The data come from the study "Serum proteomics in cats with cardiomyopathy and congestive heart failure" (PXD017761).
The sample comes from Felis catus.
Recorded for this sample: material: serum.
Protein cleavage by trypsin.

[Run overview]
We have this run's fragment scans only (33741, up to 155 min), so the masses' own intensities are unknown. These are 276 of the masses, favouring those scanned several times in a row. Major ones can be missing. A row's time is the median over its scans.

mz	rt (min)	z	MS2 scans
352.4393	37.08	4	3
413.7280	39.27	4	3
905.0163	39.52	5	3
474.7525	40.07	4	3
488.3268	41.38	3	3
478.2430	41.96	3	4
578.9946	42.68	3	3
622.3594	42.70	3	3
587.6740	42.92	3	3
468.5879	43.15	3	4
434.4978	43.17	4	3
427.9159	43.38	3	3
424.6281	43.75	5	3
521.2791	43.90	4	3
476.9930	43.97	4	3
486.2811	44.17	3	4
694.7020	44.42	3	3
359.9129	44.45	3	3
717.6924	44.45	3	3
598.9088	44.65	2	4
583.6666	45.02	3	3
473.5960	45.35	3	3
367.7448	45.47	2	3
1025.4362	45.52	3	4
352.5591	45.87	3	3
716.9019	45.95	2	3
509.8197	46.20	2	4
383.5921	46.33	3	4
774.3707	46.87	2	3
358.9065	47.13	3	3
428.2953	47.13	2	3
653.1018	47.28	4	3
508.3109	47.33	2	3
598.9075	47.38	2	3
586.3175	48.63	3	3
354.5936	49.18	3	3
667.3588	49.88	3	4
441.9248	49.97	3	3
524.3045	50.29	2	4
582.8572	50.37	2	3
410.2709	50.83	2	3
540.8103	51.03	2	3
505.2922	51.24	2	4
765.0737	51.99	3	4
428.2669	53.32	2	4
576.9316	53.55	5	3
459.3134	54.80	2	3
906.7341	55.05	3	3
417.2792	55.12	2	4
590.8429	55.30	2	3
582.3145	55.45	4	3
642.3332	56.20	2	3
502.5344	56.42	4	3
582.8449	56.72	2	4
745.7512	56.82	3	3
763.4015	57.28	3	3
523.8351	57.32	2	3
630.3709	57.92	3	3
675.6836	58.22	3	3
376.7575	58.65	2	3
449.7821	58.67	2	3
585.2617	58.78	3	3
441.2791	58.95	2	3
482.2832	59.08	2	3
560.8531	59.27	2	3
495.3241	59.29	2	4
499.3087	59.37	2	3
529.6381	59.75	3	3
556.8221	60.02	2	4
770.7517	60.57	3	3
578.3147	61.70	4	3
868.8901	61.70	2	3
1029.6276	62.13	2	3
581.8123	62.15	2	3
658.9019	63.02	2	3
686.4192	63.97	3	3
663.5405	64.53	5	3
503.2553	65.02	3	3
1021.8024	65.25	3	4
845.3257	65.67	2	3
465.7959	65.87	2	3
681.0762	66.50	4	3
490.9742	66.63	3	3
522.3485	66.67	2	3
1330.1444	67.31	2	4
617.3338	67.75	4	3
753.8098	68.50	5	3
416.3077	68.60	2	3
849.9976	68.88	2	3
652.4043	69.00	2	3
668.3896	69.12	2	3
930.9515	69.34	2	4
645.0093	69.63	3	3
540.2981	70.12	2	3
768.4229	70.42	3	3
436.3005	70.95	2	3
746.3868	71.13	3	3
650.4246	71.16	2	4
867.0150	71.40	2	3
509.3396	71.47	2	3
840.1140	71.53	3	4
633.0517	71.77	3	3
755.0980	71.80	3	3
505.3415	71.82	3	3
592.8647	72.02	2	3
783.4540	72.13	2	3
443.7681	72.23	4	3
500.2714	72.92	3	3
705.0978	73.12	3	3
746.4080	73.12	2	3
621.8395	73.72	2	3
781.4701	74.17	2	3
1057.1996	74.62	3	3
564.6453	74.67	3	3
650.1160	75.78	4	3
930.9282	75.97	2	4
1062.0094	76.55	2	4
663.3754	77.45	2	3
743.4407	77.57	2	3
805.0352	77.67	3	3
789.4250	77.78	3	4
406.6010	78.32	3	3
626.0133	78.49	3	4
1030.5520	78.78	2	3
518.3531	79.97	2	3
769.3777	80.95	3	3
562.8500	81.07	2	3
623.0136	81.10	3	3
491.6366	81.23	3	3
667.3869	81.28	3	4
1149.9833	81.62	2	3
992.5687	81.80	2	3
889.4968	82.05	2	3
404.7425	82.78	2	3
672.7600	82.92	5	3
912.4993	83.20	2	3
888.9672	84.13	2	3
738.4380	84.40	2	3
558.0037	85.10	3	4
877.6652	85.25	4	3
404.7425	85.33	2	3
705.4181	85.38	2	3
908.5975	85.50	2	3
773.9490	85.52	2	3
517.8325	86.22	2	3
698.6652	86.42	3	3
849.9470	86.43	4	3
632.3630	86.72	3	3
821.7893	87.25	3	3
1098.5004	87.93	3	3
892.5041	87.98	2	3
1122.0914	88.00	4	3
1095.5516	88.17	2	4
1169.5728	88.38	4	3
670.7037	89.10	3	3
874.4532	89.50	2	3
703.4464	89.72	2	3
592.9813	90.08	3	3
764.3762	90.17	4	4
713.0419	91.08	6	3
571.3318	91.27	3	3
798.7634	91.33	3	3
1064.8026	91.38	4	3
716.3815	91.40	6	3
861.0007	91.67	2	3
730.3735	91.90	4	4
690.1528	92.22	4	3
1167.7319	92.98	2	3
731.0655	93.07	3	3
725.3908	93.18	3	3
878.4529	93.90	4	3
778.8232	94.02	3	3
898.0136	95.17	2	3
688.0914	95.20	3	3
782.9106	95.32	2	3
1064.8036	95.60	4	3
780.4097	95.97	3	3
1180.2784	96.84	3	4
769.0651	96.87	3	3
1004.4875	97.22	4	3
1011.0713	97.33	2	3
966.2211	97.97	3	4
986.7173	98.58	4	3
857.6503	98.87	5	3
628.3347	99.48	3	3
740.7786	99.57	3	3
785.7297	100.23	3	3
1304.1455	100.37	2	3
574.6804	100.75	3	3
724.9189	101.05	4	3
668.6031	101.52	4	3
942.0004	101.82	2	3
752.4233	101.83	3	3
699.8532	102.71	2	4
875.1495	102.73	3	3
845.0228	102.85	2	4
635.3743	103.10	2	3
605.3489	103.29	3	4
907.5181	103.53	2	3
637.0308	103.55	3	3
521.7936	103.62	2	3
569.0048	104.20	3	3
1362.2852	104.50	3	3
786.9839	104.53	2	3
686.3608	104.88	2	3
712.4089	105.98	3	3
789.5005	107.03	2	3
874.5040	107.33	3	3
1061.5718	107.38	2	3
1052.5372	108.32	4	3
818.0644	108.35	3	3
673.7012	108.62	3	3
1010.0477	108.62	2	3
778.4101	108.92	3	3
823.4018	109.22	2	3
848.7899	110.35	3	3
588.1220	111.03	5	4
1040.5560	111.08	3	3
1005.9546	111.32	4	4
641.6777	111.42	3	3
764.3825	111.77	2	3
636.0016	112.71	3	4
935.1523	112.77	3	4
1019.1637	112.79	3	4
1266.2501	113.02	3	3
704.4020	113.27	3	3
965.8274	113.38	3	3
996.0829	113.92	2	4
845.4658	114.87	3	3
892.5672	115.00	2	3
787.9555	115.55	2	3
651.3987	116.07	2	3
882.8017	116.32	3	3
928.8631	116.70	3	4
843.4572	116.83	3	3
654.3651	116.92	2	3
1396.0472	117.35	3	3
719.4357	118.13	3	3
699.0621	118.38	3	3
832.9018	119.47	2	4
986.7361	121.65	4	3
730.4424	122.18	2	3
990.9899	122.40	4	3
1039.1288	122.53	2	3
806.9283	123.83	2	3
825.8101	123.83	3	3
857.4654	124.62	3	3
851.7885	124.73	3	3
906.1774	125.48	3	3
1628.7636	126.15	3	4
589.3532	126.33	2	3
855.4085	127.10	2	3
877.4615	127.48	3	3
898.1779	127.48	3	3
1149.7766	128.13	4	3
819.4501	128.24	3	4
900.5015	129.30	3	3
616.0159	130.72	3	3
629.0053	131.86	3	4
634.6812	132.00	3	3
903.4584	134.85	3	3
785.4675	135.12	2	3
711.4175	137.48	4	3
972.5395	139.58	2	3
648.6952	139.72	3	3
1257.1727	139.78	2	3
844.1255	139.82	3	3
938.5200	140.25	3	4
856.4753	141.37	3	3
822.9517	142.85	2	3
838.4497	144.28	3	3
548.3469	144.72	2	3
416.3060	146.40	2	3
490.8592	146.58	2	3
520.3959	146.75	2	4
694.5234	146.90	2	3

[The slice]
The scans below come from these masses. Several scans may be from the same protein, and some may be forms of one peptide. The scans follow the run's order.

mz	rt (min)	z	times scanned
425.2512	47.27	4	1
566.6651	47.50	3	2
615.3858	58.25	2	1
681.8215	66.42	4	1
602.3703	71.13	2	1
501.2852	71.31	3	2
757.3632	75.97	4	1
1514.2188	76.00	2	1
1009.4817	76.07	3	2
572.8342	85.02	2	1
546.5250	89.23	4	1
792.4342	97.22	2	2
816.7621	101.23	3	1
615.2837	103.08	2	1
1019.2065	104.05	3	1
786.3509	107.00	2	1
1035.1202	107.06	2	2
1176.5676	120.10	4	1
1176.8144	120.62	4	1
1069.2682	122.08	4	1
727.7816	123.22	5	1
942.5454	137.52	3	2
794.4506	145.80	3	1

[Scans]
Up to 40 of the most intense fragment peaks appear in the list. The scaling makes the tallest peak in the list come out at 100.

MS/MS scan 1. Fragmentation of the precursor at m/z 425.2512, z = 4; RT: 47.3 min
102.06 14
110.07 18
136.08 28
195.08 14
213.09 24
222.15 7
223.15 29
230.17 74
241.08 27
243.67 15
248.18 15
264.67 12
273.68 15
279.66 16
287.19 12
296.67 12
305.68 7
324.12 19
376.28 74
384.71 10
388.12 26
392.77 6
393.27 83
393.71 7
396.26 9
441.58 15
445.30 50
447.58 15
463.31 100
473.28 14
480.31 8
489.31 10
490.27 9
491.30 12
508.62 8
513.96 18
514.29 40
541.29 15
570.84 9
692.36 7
Call: [TMT6plex]-GRDYEK[TMT6plex]DK[TMT6plex]
How sure: 99%
Protein: Vitamin D-binding protein (GC, A0ABI7XRM3)
Ions assigned: 230.17 -> cleaved tag, 376.28 -> y1, 136.08 -> imm. Y, 279.66 -> b3++, 441.58 -> b7+++, 541.29 -> b3-NH3, 102.06 -> imm. E, 287.19 -> b1, 491.30 -> y2, 489.31 -> y4++, 570.84 -> y5++, 222.15 -> b2++

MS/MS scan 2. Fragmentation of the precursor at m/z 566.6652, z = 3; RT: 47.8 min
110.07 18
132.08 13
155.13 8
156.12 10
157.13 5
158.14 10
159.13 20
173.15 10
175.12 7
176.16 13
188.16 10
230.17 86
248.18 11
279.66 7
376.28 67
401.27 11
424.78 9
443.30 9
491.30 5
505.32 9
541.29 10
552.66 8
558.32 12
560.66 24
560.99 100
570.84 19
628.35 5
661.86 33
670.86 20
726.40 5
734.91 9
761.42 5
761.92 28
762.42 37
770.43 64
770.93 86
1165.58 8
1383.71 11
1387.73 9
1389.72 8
The same neutral mass as scan 1, at another charge and at about the same time. Recurring here: scan 1's b3++, y1, y2 and y5++.
Call: [TMT6plex]-GRDYEK[TMT6plex]DK[TMT6plex]
How sure: 99%
Protein: Vitamin D-binding protein (GC, A0ABI7XRM3)
Ions assigned: 560.99 -> parent-NH3+++, 230.17 -> cleaved tag, 376.28 -> y1, 661.86 -> b7++, 560.66 -> parent-H2O+++, 570.84 -> y5++, 558.32 -> b3, 541.29 -> b3-NH3, 424.78 -> y3++, 443.30 -> b2, 279.66 -> b3++, 628.35 -> y6++, 491.30 -> y2

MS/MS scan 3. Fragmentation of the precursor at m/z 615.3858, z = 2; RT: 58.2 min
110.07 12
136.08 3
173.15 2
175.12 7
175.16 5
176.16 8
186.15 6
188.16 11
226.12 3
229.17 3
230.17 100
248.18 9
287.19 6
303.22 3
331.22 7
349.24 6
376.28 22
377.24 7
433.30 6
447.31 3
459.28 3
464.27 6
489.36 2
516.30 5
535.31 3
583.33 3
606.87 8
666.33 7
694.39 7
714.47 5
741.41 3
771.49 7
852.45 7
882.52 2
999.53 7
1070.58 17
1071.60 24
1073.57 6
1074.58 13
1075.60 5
Call: [TMT6plex]-TQGPQLK[TMT6plex]
How sure: 98%
Protein: Vitamin D-binding protein (GC, A0ABI7XRM3)
Ions assigned: 230.17 -> cleaved tag, 376.28 -> y1, 606.87 -> parent-NH3++, 331.22 -> b1, 771.49 -> y5, 516.30 -> b3, 714.47 -> y4, 303.22 -> a1, 459.28 -> b2, 741.41 -> b5, 882.52 -> y6-NH3, 489.36 -> y2

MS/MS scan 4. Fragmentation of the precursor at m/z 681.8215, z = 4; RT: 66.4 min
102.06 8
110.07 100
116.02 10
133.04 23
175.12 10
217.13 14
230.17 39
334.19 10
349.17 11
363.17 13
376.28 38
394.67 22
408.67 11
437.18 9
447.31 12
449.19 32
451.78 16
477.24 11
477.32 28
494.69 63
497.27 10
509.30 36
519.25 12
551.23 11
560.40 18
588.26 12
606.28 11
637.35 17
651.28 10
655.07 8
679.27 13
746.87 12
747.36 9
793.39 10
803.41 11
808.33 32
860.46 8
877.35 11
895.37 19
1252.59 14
Call: [TMT6plex]-SC[Carbamidomethyl]ESDSPFPVHPGTAEC[Carbamidomethyl]C[Carbamidomethyl]TK[TMT6plex]
How sure: 90%
Protein: Vitamin D-binding protein (GC, A0ABI7XRM3)
Ions assigned: 110.07 -> imm. H, 230.17 -> cleaved tag, 376.28 -> y1, 808.33 -> b5, 477.32 -> y2, 133.04 -> imm. C(cam), 895.37 -> b6, 637.35 -> y3, 1252.59 -> y9, 588.26 -> b3-H2O, 877.35 -> b6-H2O, 606.28 -> b3, 793.39 -> y12++, 334.19 -> int(PVH), 102.06 -> imm. E

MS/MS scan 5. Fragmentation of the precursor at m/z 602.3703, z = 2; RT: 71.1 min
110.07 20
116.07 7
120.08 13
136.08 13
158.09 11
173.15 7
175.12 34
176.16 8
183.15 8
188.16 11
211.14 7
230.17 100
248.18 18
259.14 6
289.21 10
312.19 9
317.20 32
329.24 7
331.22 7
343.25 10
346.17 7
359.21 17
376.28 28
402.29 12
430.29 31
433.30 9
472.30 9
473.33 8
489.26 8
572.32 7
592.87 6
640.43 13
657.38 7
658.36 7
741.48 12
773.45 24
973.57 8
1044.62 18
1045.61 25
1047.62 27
Call: [TMT6plex]-ELAN[Deamidated]LGK[TMT6plex]
How sure: 75%
Could also be: anything else (25%)
Protein: Vitamin D-binding protein (GC, A0ABI7XRM3), if the peptide is right
Ions assigned: 230.17 -> cleaved tag, 376.28 -> y1, 359.21 -> b1, 472.30 -> b2, 433.30 -> y2, 331.22 -> a1, 658.36 -> b4

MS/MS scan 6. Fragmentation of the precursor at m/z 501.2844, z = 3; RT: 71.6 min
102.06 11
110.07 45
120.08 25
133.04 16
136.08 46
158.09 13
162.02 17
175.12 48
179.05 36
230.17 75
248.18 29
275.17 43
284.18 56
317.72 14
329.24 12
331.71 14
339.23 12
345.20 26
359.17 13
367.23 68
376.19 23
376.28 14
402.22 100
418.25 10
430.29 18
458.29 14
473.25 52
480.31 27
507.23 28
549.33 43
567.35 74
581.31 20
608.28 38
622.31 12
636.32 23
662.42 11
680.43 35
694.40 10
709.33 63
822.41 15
Call: [TMT6plex]-HLSLLTTMSNR
How sure: 99%
Protein: Vitamin D-binding protein (GC, A0ABI7XRM3)
Ions assigned: 230.17 -> cleaved tag, 567.35 -> b3, 367.23 -> b1, 709.33 -> y6, 284.18 -> b3++, 175.12 -> y1, 110.07 -> imm. H, 549.33 -> b3-H2O, 275.17 -> b3-H2O++, 608.28 -> y5, 680.43 -> b4, 507.23 -> y4, 480.31 -> b2, 376.19 -> y3, 822.41 -> y7, 331.71 -> b4-H2O++, 158.09 -> y1-NH3, 359.17 -> y3-NH3, 339.23 -> a1, 662.42 -> b4-H2O

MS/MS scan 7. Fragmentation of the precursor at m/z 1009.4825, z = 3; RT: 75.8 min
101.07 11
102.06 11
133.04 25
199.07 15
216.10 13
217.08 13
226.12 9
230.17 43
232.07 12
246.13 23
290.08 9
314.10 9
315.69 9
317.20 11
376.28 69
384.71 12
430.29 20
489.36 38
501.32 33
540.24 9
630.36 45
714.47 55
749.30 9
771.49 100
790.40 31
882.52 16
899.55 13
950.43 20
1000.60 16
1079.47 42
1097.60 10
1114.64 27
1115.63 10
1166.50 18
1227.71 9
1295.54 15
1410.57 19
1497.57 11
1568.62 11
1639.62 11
Against scan 3, this peptide measures about 1796.67 Da heavier. Recurring here: scan 3's y1, y2, y4 and y5.
Call: [TMT6plex]-SLAEC[Carbamidomethyl]C[Carbamidomethyl]ESEDSAAC[Carbamidomethyl]INTQGPQLK[TMT6plex]
How sure: 99%
Protein: Vitamin D-binding protein (GC, A0ABI7XRM3)
Ions assigned: 771.49 -> y5, 376.28 -> y1, 714.47 -> y4, 630.36 -> b4, 230.17 -> cleaved tag, 1079.47 -> b7, 489.36 -> y2, 501.32 -> b3, 790.40 -> b5, 1114.64 -> y8, 133.04 -> imm. C(cam), 950.43 -> b6, 430.29 -> b2, 1410.57 -> b10, 1166.50 -> b8, 882.52 -> y6-NH3, 1000.60 -> y7, 199.07 -> int(ES-H2O), 1295.54 -> b9, 217.08 -> int(ES), 216.10 -> int(NT), 899.55 -> y6, 232.07 -> int(AC[Carbamidomethyl]), 102.06 -> imm. E, 317.20 -> b1, 101.07 -> imm. Q, 226.12 -> int(PQ), 290.08 -> int(EC[Carbamidomethyl])

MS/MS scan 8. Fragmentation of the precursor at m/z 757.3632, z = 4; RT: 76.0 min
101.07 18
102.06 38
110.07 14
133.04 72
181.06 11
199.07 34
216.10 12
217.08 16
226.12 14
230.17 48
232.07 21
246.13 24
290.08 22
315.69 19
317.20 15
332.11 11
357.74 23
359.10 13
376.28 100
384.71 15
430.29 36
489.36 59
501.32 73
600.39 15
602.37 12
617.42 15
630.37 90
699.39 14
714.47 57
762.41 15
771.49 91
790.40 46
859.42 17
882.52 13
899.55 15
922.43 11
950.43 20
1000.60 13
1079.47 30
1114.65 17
The same neutral mass as scan 7, at another charge and at about the same time. The peaks in common include scan 7's b7, y1, y2, y4, y5, y6, y7 and y8.
Call: [TMT6plex]-SLAEC[Carbamidomethyl]C[Carbamidomethyl]ESEDSAAC[Carbamidomethyl]INTQGPQLK[TMT6plex]
How sure: 99%
Protein: Vitamin D-binding protein (GC, A0ABI7XRM3)
Ions assigned: 376.28 -> y1, 771.49 -> y5, 630.37 -> b4, 501.32 -> b3, 133.04 -> imm. C(cam), 489.36 -> y2, 714.47 -> y4, 230.17 -> cleaved tag, 790.40 -> b5, 102.06 -> imm. E, 430.29 -> b2, 199.07 -> int(ES-H2O), 1079.47 -> b7, 357.74 -> y4++, 290.08 -> int(EC[Carbamidomethyl]), 232.07 -> int(AC[Carbamidomethyl]), 950.43 -> b6, 101.07 -> imm. Q, 1114.65 -> y8, 217.08 -> int(ES), 317.20 -> b1, 899.55 -> y6, 600.39 -> y3-NH3, 762.41 -> a5, 617.42 -> y3, 226.12 -> int(PQ), 882.52 -> y6-NH3, 1000.60 -> y7, 602.37 -> a4, 216.10 -> int(NT), 332.11 -> int(SED), 922.43 -> a6

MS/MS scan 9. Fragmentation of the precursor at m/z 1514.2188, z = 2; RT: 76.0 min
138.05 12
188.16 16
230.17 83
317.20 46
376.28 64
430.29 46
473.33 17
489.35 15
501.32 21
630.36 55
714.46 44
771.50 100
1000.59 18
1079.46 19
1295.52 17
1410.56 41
Call: [TMT6plex]-SLAEC[Carbamidomethyl]C[Carbamidomethyl]ESEDSAAC[Carbamidomethyl]INTQGPQLK[TMT6plex] as its M+1 isotope
How sure: 90%
Could also be: [TMT6plex]-SLAEC[Carbamidomethyl]C[Carbamidomethyl]ESEDSAAC[Carbamidomethyl]IN[Deamidated]TQGPQLK[TMT6plex] (10%)
The 1 Da shift has two readings: isotope or deamidation.
Protein: Vitamin D-binding protein (GC, A0ABI7XRM3)
Ions assigned (top candidate): 771.50 -> y5, 230.17 -> cleaved tag, 376.28 -> y1, 630.36 -> b4, 430.29 -> b2, 317.20 -> b1, 714.46 -> y4, 1410.56 -> b10, 501.32 -> b3, 1079.46 -> b7, 1000.59 -> y7, 473.33 -> a3, 1295.52 -> b9, 489.35 -> y2

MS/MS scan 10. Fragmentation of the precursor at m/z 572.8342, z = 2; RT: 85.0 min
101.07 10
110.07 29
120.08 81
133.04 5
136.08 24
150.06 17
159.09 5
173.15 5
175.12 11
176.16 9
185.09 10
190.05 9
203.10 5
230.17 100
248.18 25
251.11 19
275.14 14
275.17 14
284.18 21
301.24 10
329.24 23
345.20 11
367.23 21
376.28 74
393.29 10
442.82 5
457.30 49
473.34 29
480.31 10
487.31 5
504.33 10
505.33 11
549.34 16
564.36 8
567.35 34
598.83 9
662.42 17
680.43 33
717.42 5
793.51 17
Against scan 6, this peptide measures about 357.18 Da lighter. The peaks in common include that scan's b1, b2, b3 and b4. Moved by the same mass: scan 6's y4 to 150.06 (y1 here), y5 to 251.11 (y2 here).
Call: [TMT6plex]-HLSLLTTM
How sure: 99%
Protein: Vitamin D-binding protein (GC, A0ABI7XRM3)
Ions assigned: 230.17 -> cleaved tag, 567.35 -> b3, 680.43 -> b4, 110.07 -> imm. H, 367.23 -> b1, 251.11 -> y2, 662.42 -> b4-H2O, 793.51 -> b5, 150.06 -> y1, 549.34 -> b3-H2O, 480.31 -> b2

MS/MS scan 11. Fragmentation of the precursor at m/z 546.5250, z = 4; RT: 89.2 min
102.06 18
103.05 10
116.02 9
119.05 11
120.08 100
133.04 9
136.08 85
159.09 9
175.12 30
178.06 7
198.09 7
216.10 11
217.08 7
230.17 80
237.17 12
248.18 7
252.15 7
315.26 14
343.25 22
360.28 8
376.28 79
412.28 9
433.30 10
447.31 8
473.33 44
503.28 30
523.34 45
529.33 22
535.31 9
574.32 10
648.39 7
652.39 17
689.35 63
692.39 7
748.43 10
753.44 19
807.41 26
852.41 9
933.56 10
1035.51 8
Call: [TMT6plex]-LC[Carbamidomethyl]ADYSENTFTEFK[TMT6plex]
How sure: 99%
Protein: Vitamin D-binding protein (GC, A0ABI7XRM3)
Ions assigned: 120.08 -> imm. F, 136.08 -> imm. Y, 230.17 -> cleaved tag, 376.28 -> y1, 689.35 -> b4, 523.34 -> y2, 503.28 -> b2, 343.25 -> b1, 753.44 -> y4, 102.06 -> imm. E, 652.39 -> y3, 315.26 -> a1, 216.10 -> int(NT), 574.32 -> b3, 133.04 -> imm. C(cam), 852.41 -> b5, 217.08 -> int(SE), 198.09 -> int(NT-H2O)

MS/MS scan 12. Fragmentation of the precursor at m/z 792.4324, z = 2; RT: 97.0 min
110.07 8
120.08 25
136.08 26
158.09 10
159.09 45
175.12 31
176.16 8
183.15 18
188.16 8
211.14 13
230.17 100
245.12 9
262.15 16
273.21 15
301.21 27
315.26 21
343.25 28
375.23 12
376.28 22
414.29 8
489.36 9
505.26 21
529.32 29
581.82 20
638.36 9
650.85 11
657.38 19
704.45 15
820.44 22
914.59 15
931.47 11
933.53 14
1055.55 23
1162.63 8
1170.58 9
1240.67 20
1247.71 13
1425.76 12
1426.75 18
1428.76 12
Call: [TMT6plex]-AIDQYIFELSR
How sure: 90%
Protein: Vitamin D-binding protein (GC, A0ABI7XRM3)
Ions assigned: 230.17 -> cleaved tag, 175.12 -> y1, 529.32 -> b3, 301.21 -> b1, 136.08 -> imm. Y, 120.08 -> imm. F, 1055.55 -> y8, 820.44 -> b5, 657.38 -> b4, 262.15 -> y2, 273.21 -> a1, 933.53 -> b6, 375.23 -> y3, 158.09 -> y1-NH3, 1170.58 -> y9, 245.12 -> y2-NH3, 414.29 -> b2

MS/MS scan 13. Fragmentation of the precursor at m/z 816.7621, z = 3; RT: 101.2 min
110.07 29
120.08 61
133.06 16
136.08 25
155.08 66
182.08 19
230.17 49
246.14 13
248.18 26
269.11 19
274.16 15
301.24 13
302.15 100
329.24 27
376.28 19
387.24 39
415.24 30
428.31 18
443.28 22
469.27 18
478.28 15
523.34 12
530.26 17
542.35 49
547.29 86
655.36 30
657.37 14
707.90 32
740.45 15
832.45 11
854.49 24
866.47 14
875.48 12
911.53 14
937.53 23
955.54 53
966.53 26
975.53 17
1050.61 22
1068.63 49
Call: [TMT6plex]-ELANLGK[TMT6plex]DDFTSLSMVSY
How sure: 80%
Could also be: anything else (20%)
Protein: Vitamin D-binding protein (GC, A0ABI7XRM3), if the peptide is right
Ions assigned: 120.08 -> imm. F, 230.17 -> cleaved tag, 707.90 -> b9++, 966.53 -> b14-H2O++, 136.08 -> imm. Y, 182.08 -> y1, 269.11 -> y2, 975.53 -> b14++, 866.47 -> b12-H2O++, 657.37 -> b4, 875.48 -> b12++

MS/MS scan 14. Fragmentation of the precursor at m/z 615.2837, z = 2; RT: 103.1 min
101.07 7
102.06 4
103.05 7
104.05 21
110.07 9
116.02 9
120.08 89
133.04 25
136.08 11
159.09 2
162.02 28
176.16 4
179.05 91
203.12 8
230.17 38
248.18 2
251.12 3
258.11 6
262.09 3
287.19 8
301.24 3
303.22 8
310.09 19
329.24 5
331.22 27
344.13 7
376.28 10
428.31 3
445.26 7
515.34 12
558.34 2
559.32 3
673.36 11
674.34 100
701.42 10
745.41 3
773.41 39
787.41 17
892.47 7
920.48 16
Call: [TMT6plex]-TPMDVFMC[Carbamidomethyl]
How sure: 99%
Protein: Vitamin D-binding protein (GC, A0ABI7XRM3)
Ions assigned: 674.34 -> b4, 179.05 -> y1, 120.08 -> imm. F, 773.41 -> b5, 230.17 -> cleaved tag, 331.22 -> b1, 133.04 -> imm. C(cam), 104.05 -> imm. M, 310.09 -> y2, 920.48 -> b6, 303.22 -> a1, 344.13 -> int(PMD), 745.41 -> a5, 559.32 -> b3

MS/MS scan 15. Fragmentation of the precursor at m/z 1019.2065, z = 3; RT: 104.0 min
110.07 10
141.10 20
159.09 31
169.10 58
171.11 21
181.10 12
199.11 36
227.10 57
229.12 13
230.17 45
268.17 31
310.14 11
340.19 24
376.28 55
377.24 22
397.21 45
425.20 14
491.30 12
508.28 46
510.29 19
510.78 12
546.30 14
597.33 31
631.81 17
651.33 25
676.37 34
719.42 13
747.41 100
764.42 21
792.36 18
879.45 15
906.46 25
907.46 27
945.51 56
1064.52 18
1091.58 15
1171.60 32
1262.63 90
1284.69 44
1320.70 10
Call: [TMT6plex]-FMPAAPTPELPAVELPTGQDLC[Carbamidomethyl]DK[TMT6plex]
How sure: 99%
Protein: Vitamin D-binding protein (GC, A0ABI7XRM3)
Ions assigned: 747.41 -> b5, 1262.63 -> y9, 169.10 -> int(PA), 227.10 -> int(PE), 945.51 -> b7, 376.28 -> y1, 508.28 -> b2, 230.17 -> cleaved tag, 397.21 -> int(PAVE), 1284.69 -> b10, 199.11 -> int(PT), 676.37 -> b4, 1171.60 -> b9, 268.17 -> int(PAV), 651.33 -> y3, 340.19 -> int(PEL), 377.24 -> b1, 764.42 -> y4, 171.11 -> int(AV), 141.10 -> int(PA-CO), 1064.52 -> y7, 631.81 -> y9++, 879.45 -> y5, 425.20 -> int(PTPE), 229.12 -> int(VE), 719.42 -> a5, 491.30 -> y2, 181.10 -> int(PT-H2O)

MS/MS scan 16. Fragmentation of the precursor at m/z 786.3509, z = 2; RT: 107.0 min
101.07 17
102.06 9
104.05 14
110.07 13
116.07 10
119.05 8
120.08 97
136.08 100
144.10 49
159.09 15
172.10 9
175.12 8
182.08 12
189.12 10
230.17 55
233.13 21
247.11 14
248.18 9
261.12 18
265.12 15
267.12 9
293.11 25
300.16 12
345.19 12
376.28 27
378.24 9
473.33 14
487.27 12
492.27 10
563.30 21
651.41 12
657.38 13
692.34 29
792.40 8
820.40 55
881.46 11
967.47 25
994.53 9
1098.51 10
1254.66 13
Call: [TMT6plex]-DFAEQFMYEY
How sure: 99%
Protein: Vitamin D-binding protein (GC, A0ABI7XRM3)
Ions assigned: 136.08 -> imm. Y, 120.08 -> imm. F, 820.40 -> b5, 230.17 -> cleaved tag, 692.34 -> b4, 293.11 -> y2-H2O, 967.47 -> b6, 563.30 -> b3, 101.07 -> imm. Q, 104.05 -> imm. M, 182.08 -> y1, 345.19 -> b1, 1098.51 -> b7, 492.27 -> b2, 102.06 -> imm. E, 792.40 -> a5

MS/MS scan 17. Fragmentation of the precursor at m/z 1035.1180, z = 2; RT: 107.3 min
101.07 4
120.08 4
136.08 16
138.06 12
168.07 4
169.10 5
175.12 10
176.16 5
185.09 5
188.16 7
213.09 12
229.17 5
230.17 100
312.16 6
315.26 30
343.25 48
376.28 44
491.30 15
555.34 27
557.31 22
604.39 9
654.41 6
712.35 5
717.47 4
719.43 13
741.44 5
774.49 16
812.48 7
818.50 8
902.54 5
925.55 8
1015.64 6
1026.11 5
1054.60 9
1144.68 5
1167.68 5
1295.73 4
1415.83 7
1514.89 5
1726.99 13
Call: [TMT6plex]-LPDVSALELQGLIDK[TMT6plex]
How sure: 99%
Protein: Vitamin D-binding protein (GC, A0ABI7XRM3)
Ions assigned: 230.17 -> cleaved tag, 343.25 -> b1, 376.28 -> y1, 315.26 -> a1, 555.34 -> b3, 774.49 -> y5, 491.30 -> y2, 1726.99 -> y14, 213.09 -> int(PD), 1054.60 -> b8, 604.39 -> y3, 925.55 -> b7, 812.48 -> b6, 1415.83 -> y11, 1015.64 -> y7, 654.41 -> b4, 312.16 -> int(PDV), 1167.68 -> b9, 1026.11 -> parent-H2O++, 1144.68 -> y8, 902.54 -> y6, 185.09 -> int(PD-CO), 1514.89 -> y12, 741.44 -> b5, 1295.73 -> b10, 101.07 -> imm. Q, 717.47 -> y4

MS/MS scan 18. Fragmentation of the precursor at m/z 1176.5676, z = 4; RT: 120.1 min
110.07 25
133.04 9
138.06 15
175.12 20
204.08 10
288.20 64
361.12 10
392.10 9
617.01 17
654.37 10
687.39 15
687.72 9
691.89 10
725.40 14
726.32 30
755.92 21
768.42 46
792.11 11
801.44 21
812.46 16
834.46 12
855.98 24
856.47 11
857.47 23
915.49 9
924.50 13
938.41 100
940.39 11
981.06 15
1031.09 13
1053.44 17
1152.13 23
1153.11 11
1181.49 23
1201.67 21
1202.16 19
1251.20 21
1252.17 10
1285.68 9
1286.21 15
Call: [TMT6plex]-K[TMT6plex]FPSSTFEQISHLVNEVVSLTEAC[Carbamidomethyl]C[Carbamidomethyl]AEGADPDC[Carbamidomethyl]YDLR
How sure: 90%
Protein: Vitamin D-binding protein (GC, A0ABI7XRM3)
Ions assigned: 938.41 -> y7, 288.20 -> y2, 768.42 -> b16+++, 726.32 -> y5, 110.07 -> imm. H, 855.98 -> b11++, 1181.49 -> y10, 1152.13 -> b16++, 1201.67 -> b17++, 1251.20 -> b18++, 801.44 -> b17+++, 755.92 -> b9++, 175.12 -> y1, 1053.44 -> y8, 812.46 -> b10++, 687.39 -> b14+++, 981.06 -> b13++, 725.40 -> b15+++, 924.50 -> b12++, 834.46 -> b18+++, 361.12 -> int(EAC[Carbamidomethyl]), 691.89 -> b8++, 654.37 -> b13+++, 392.10 -> int(AC[Carbamidomethyl]C[Carbamidomethyl]), 133.04 -> imm. C(cam)

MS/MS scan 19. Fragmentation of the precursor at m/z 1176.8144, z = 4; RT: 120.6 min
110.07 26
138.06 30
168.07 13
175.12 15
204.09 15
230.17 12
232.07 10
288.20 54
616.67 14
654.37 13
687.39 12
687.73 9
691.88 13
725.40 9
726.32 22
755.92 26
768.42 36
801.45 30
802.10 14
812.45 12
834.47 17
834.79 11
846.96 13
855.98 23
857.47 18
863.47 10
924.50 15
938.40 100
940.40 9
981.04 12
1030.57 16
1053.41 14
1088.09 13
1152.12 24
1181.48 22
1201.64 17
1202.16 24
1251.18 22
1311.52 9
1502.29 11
Call: [TMT6plex]-K[TMT6plex]FPSSTFEQISHLVN[Deamidated]EVVSLTEAC[Carbamidomethyl]C[Carbamidomethyl]AEGADPDC[Carbamidomethyl]YDLR
How sure: 40%
Could also be: [TMT6plex]-K[TMT6plex]FPSSTFEQISHLVNEVVSLTEAC[Carbamidomethyl]C[Carbamidomethyl]AEGADPDC[Carbamidomethyl]YDLR as its M+1 isotope (15%); anything else (45%)
The 1 Da shift has two readings: isotope or deamidation.
Protein: Vitamin D-binding protein (GC, A0ABI7XRM3), if the peptide is right
Ions assigned (top candidate): 938.40 -> y7, 288.20 -> y2, 110.07 -> imm. H, 755.92 -> b9++, 1202.16 -> b17++, 855.98 -> b11++, 1181.48 -> y10, 726.32 -> y5, 1030.57 -> b14++, 924.50 -> b12++, 175.12 -> y1, 1053.41 -> y8, 616.67 -> b12+++, 654.37 -> b13+++, 1088.09 -> b15++, 846.96 -> b11-H2O++, 691.88 -> b8++, 812.45 -> b10++, 687.39 -> b14+++, 230.17 -> cleaved tag, 981.04 -> b13++, 834.79 -> b18+++, 1502.29 -> b23++, 232.07 -> int(AC[Carbamidomethyl])

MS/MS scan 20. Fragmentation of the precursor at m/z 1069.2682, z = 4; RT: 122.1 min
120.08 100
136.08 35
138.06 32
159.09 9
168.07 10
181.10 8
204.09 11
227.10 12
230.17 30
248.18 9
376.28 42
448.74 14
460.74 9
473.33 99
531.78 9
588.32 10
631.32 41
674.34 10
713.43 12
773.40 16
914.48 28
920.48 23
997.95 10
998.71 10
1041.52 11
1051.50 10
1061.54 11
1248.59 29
Call: [TMT6plex]-TPMDVFMC[Carbamidomethyl]AYFMPAAPTPELPAVELPTGQ[Deamidated]DLC[Carbamidomethyl]DK[TMT6plex] as its M+2 isotope
How sure: 30%
Could also be: [TMT6plex]-TPMDVFMC[Carbamidomethyl]AYFMPAAPTPELPAVELPTGQDLC[Carbamidomethyl]DK[TMT6plex] as its M+3 isotope (30%); anything else (40%)
The 1 Da shift has two readings: isotope or deamidation.
Protein: Vitamin D-binding protein (GC, A0ABI7XRM3), if the peptide is right
Ions assigned (top candidate): 120.08 -> imm. F, 376.28 -> y1, 136.08 -> imm. Y, 230.17 -> cleaved tag, 920.48 -> b6, 773.40 -> b5, 674.34 -> b4

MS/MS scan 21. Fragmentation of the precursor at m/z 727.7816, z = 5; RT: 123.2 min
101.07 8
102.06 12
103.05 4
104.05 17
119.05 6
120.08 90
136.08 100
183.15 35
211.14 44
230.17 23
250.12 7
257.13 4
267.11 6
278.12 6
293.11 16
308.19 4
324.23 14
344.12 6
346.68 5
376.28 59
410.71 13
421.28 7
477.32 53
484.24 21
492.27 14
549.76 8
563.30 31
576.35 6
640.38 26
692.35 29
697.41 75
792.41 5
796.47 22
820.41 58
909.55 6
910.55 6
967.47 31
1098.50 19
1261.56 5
Call: [TMT6plex]-DFAEQFMYEYSINYGQAP[Oxidation]LPLLVGYTK[TMT6plex] as its M+3 isotope
How sure: 45%
Could also be: [TMT6plex]-DFAEQFMYEYSINYGQAPLP[Oxidation]LLVGYTK[TMT6plex] as its M+3 isotope (45%); [TMT6plex]-DFAEQFM[Oxidation]YEYSINYGQAPLPLLVGYTK[TMT6plex] as its M+3 isotope (5%)
The fragments leave the site open.
Protein: Vitamin D-binding protein (GC, A0ABI7XRM3)
Ions assigned (top candidate): 136.08 -> imm. Y, 120.08 -> imm. F, 697.41 -> y4, 376.28 -> y1, 820.41 -> b5, 477.32 -> y2, 211.14 -> int(LP), 183.15 -> int(LP-CO), 563.30 -> b3, 967.47 -> b6, 692.35 -> b4, 640.38 -> y3, 230.17 -> cleaved tag, 796.47 -> y5, 1098.50 -> b7, 104.05 -> imm. M, 293.11 -> int(YE), 492.27 -> b2, 324.23 -> int(LPL), 102.06 -> imm. E, 101.07 -> imm. Q, 250.12 -> int(NY-CO), 910.55 -> y6 M+1, 909.55 -> y6, 278.12 -> int(NY), 792.41 -> a5, 257.13 -> int(GQA)

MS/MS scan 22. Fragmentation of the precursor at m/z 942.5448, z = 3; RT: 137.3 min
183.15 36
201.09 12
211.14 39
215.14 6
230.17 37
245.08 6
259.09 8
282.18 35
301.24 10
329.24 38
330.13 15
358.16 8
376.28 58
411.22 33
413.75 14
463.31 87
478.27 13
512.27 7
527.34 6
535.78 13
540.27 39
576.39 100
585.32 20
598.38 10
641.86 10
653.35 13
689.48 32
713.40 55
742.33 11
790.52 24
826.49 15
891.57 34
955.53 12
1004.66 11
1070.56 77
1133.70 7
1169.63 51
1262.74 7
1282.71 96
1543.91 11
Call: [TMT6plex]-VPTADLEDVLPLAEEITTILSK[TMT6plex]
How sure: 99%
Protein: Vitamin D-binding protein (GC, A0ABI7XRM3)
Ions assigned: 576.39 -> y3, 1282.71 -> b10, 463.31 -> y2, 1070.56 -> b8, 376.28 -> y1, 713.40 -> b5, 1169.63 -> b9, 540.27 -> int(PLAEE), 211.14 -> int(LP), 329.24 -> b1, 230.17 -> cleaved tag, 183.15 -> int(LP-CO), 282.18 -> int(PLA), 891.57 -> y6, 411.22 -> int(PLAE), 689.48 -> y4, 790.52 -> y5, 826.49 -> b6, 330.13 -> int(AEE), 653.35 -> int(PLAEEI), 201.09 -> int(AE), 955.53 -> b7, 1543.91 -> y12, 1004.66 -> y7, 598.38 -> b4, 301.24 -> a1, 259.09 -> int(EE), 358.16 -> int(DLE), 1133.70 -> y8, 1262.74 -> y9, 215.14 -> int(IT), 527.34 -> b3, 245.08 -> int(ED)

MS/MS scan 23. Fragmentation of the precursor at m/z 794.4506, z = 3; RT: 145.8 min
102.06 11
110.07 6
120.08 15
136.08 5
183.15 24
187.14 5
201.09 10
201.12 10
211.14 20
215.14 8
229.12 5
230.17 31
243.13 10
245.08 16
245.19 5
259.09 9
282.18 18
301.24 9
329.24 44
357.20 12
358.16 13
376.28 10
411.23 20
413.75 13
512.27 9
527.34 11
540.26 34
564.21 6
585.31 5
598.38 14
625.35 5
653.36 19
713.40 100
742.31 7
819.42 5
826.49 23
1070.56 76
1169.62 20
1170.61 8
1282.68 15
Against scan 22, this peptide measures about 444.28 Da lighter. Shared peaks include scan 22's b1, b3, b4, b5, b6, b8 and b9. Shifted by that mass: scan 22's y4 to 245.19 (y2 here).
Call: [TMT6plex]-VPTADLEDVLPLAEEITTIL
How sure: 90%
Protein: Vitamin D-binding protein (GC, A0ABI7XRM3)
Ions assigned: 713.40 -> b5, 1070.56 -> b8, 329.24 -> b1, 540.26 -> int(PLAEE), 230.17 -> cleaved tag, 183.15 -> int(LP-CO), 826.49 -> b6, 411.23 -> int(PLAE), 1169.62 -> b9, 211.14 -> int(LP), 653.36 -> int(PLAEEI), 282.18 -> int(PLA), 245.08 -> int(ED), 598.38 -> b4, 358.16 -> int(DLE), 102.06 -> imm. E, 527.34 -> b3, 201.09 -> int(AE), 243.13 -> int(LE), 201.12 -> int(DL-CO), 301.24 -> a1, 259.09 -> int(EE), 215.14 -> int(IT), 187.14 -> int(IT-CO), 229.12 -> int(DL), 245.19 -> y2

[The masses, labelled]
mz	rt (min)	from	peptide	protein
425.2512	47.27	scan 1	[TMT6plex]-GRDYEK[TMT6plex]DK[TMT6plex]	Vitamin D-binding protein (A0ABI7XRM3)
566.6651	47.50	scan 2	[TMT6plex]-GRDYEK[TMT6plex]DK[TMT6plex]	Vitamin D-binding protein (A0ABI7XRM3)
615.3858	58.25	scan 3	[TMT6plex]-TQGPQLK[TMT6plex]	Vitamin D-binding protein (A0ABI7XRM3)
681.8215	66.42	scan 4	[TMT6plex]-SC[Carbamidomethyl]ESDSPFPVHPGTAEC[Carbamidomethyl]C[Carbamidomethyl]TK[TMT6plex]	Vitamin D-binding protein (A0ABI7XRM3)
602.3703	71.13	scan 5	[TMT6plex]-ELAN[Deamidated]LGK[TMT6plex] (uncertain)	Vitamin D-binding protein (A0ABI7XRM3), if the peptide is right
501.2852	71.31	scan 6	[TMT6plex]-HLSLLTTMSNR	Vitamin D-binding protein (A0ABI7XRM3)
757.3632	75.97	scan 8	[TMT6plex]-SLAEC[Carbamidomethyl]C[Carbamidomethyl]ESEDSAAC[Carbamidomethyl]INTQGPQLK[TMT6plex]	Vitamin D-binding protein (A0ABI7XRM3)
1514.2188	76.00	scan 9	[TMT6plex]-SLAEC[Carbamidomethyl]C[Carbamidomethyl]ESEDSAAC[Carbamidomethyl]INTQGPQLK[TMT6plex] as its M+1 isotope	Vitamin D-binding protein (A0ABI7XRM3)
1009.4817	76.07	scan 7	[TMT6plex]-SLAEC[Carbamidomethyl]C[Carbamidomethyl]ESEDSAAC[Carbamidomethyl]INTQGPQLK[TMT6plex]	Vitamin D-binding protein (A0ABI7XRM3)
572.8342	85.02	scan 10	[TMT6plex]-HLSLLTTM	Vitamin D-binding protein (A0ABI7XRM3)
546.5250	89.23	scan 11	[TMT6plex]-LC[Carbamidomethyl]ADYSENTFTEFK[TMT6plex]	Vitamin D-binding protein (A0ABI7XRM3)
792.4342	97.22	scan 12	[TMT6plex]-AIDQYIFELSR	Vitamin D-binding protein (A0ABI7XRM3)
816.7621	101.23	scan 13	[TMT6plex]-ELANLGK[TMT6plex]DDFTSLSMVSY (uncertain)	Vitamin D-binding protein (A0ABI7XRM3), if the peptide is right
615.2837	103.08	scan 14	[TMT6plex]-TPMDVFMC[Carbamidomethyl]	Vitamin D-binding protein (A0ABI7XRM3)
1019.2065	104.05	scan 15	[TMT6plex]-FMPAAPTPELPAVELPTGQDLC[Carbamidomethyl]DK[TMT6plex]	Vitamin D-binding protein (A0ABI7XRM3)
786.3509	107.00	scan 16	[TMT6plex]-DFAEQFMYEY	Vitamin D-binding protein (A0ABI7XRM3)
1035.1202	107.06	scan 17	[TMT6plex]-LPDVSALELQGLIDK[TMT6plex]	Vitamin D-binding protein (A0ABI7XRM3)
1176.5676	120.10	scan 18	[TMT6plex]-K[TMT6plex]FPSSTFEQISHLVNEVVSLTEAC[Carbamidomethyl]C[Carbamidomethyl]AEGADPDC[Carbamidomethyl]YDLR	Vitamin D-binding protein (A0ABI7XRM3)
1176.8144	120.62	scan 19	[TMT6plex]-K[TMT6plex]FPSSTFEQISHLVN[Deamidated]EVVSLTEAC[Carbamidomethyl]C[Carbamidomethyl]AEGADPDC[Carbamidomethyl]YDLR (only a guess)	Vitamin D-binding protein (A0ABI7XRM3), if the peptide is right
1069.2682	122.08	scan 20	[TMT6plex]-TPMDVFMC[Carbamidomethyl]AYFMPAAPTPELPAVELPTGQ[Deamidated]DLC[Carbamidomethyl]DK[TMT6plex] as its M+2 isotope (only a guess)	Vitamin D-binding protein (A0ABI7XRM3), if the peptide is right
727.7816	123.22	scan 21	[TMT6plex]-DFAEQFMYEYSINYGQAP[Oxidation]LPLLVGYTK[TMT6plex] as its M+3 isotope (site uncertain)	Vitamin D-binding protein (A0ABI7XRM3)
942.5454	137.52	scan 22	[TMT6plex]-VPTADLEDVLPLAEEITTILSK[TMT6plex]	Vitamin D-binding protein (A0ABI7XRM3)
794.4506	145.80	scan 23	[TMT6plex]-VPTADLEDVLPLAEEITTIL	Vitamin D-binding protein (A0ABI7XRM3)

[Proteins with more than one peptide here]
- Scans 1, 2, 3, 4, 6, 7, 8, 9, 10, 11, 12, 14, 15, 16, 17, 18, 21, 22 and 23: 16 peptides of Vitamin D-binding protein (GC, A0ABI7XRM3). These scans cover residues 20-27, 51-87, 95-114, 154-180, 208-218, 243-264, 304-311, 314-337, 342-352, 371-393, 406-419 and 430-444 of its 474 residues. Scans 5, 13, 19 and 20 may belong here too.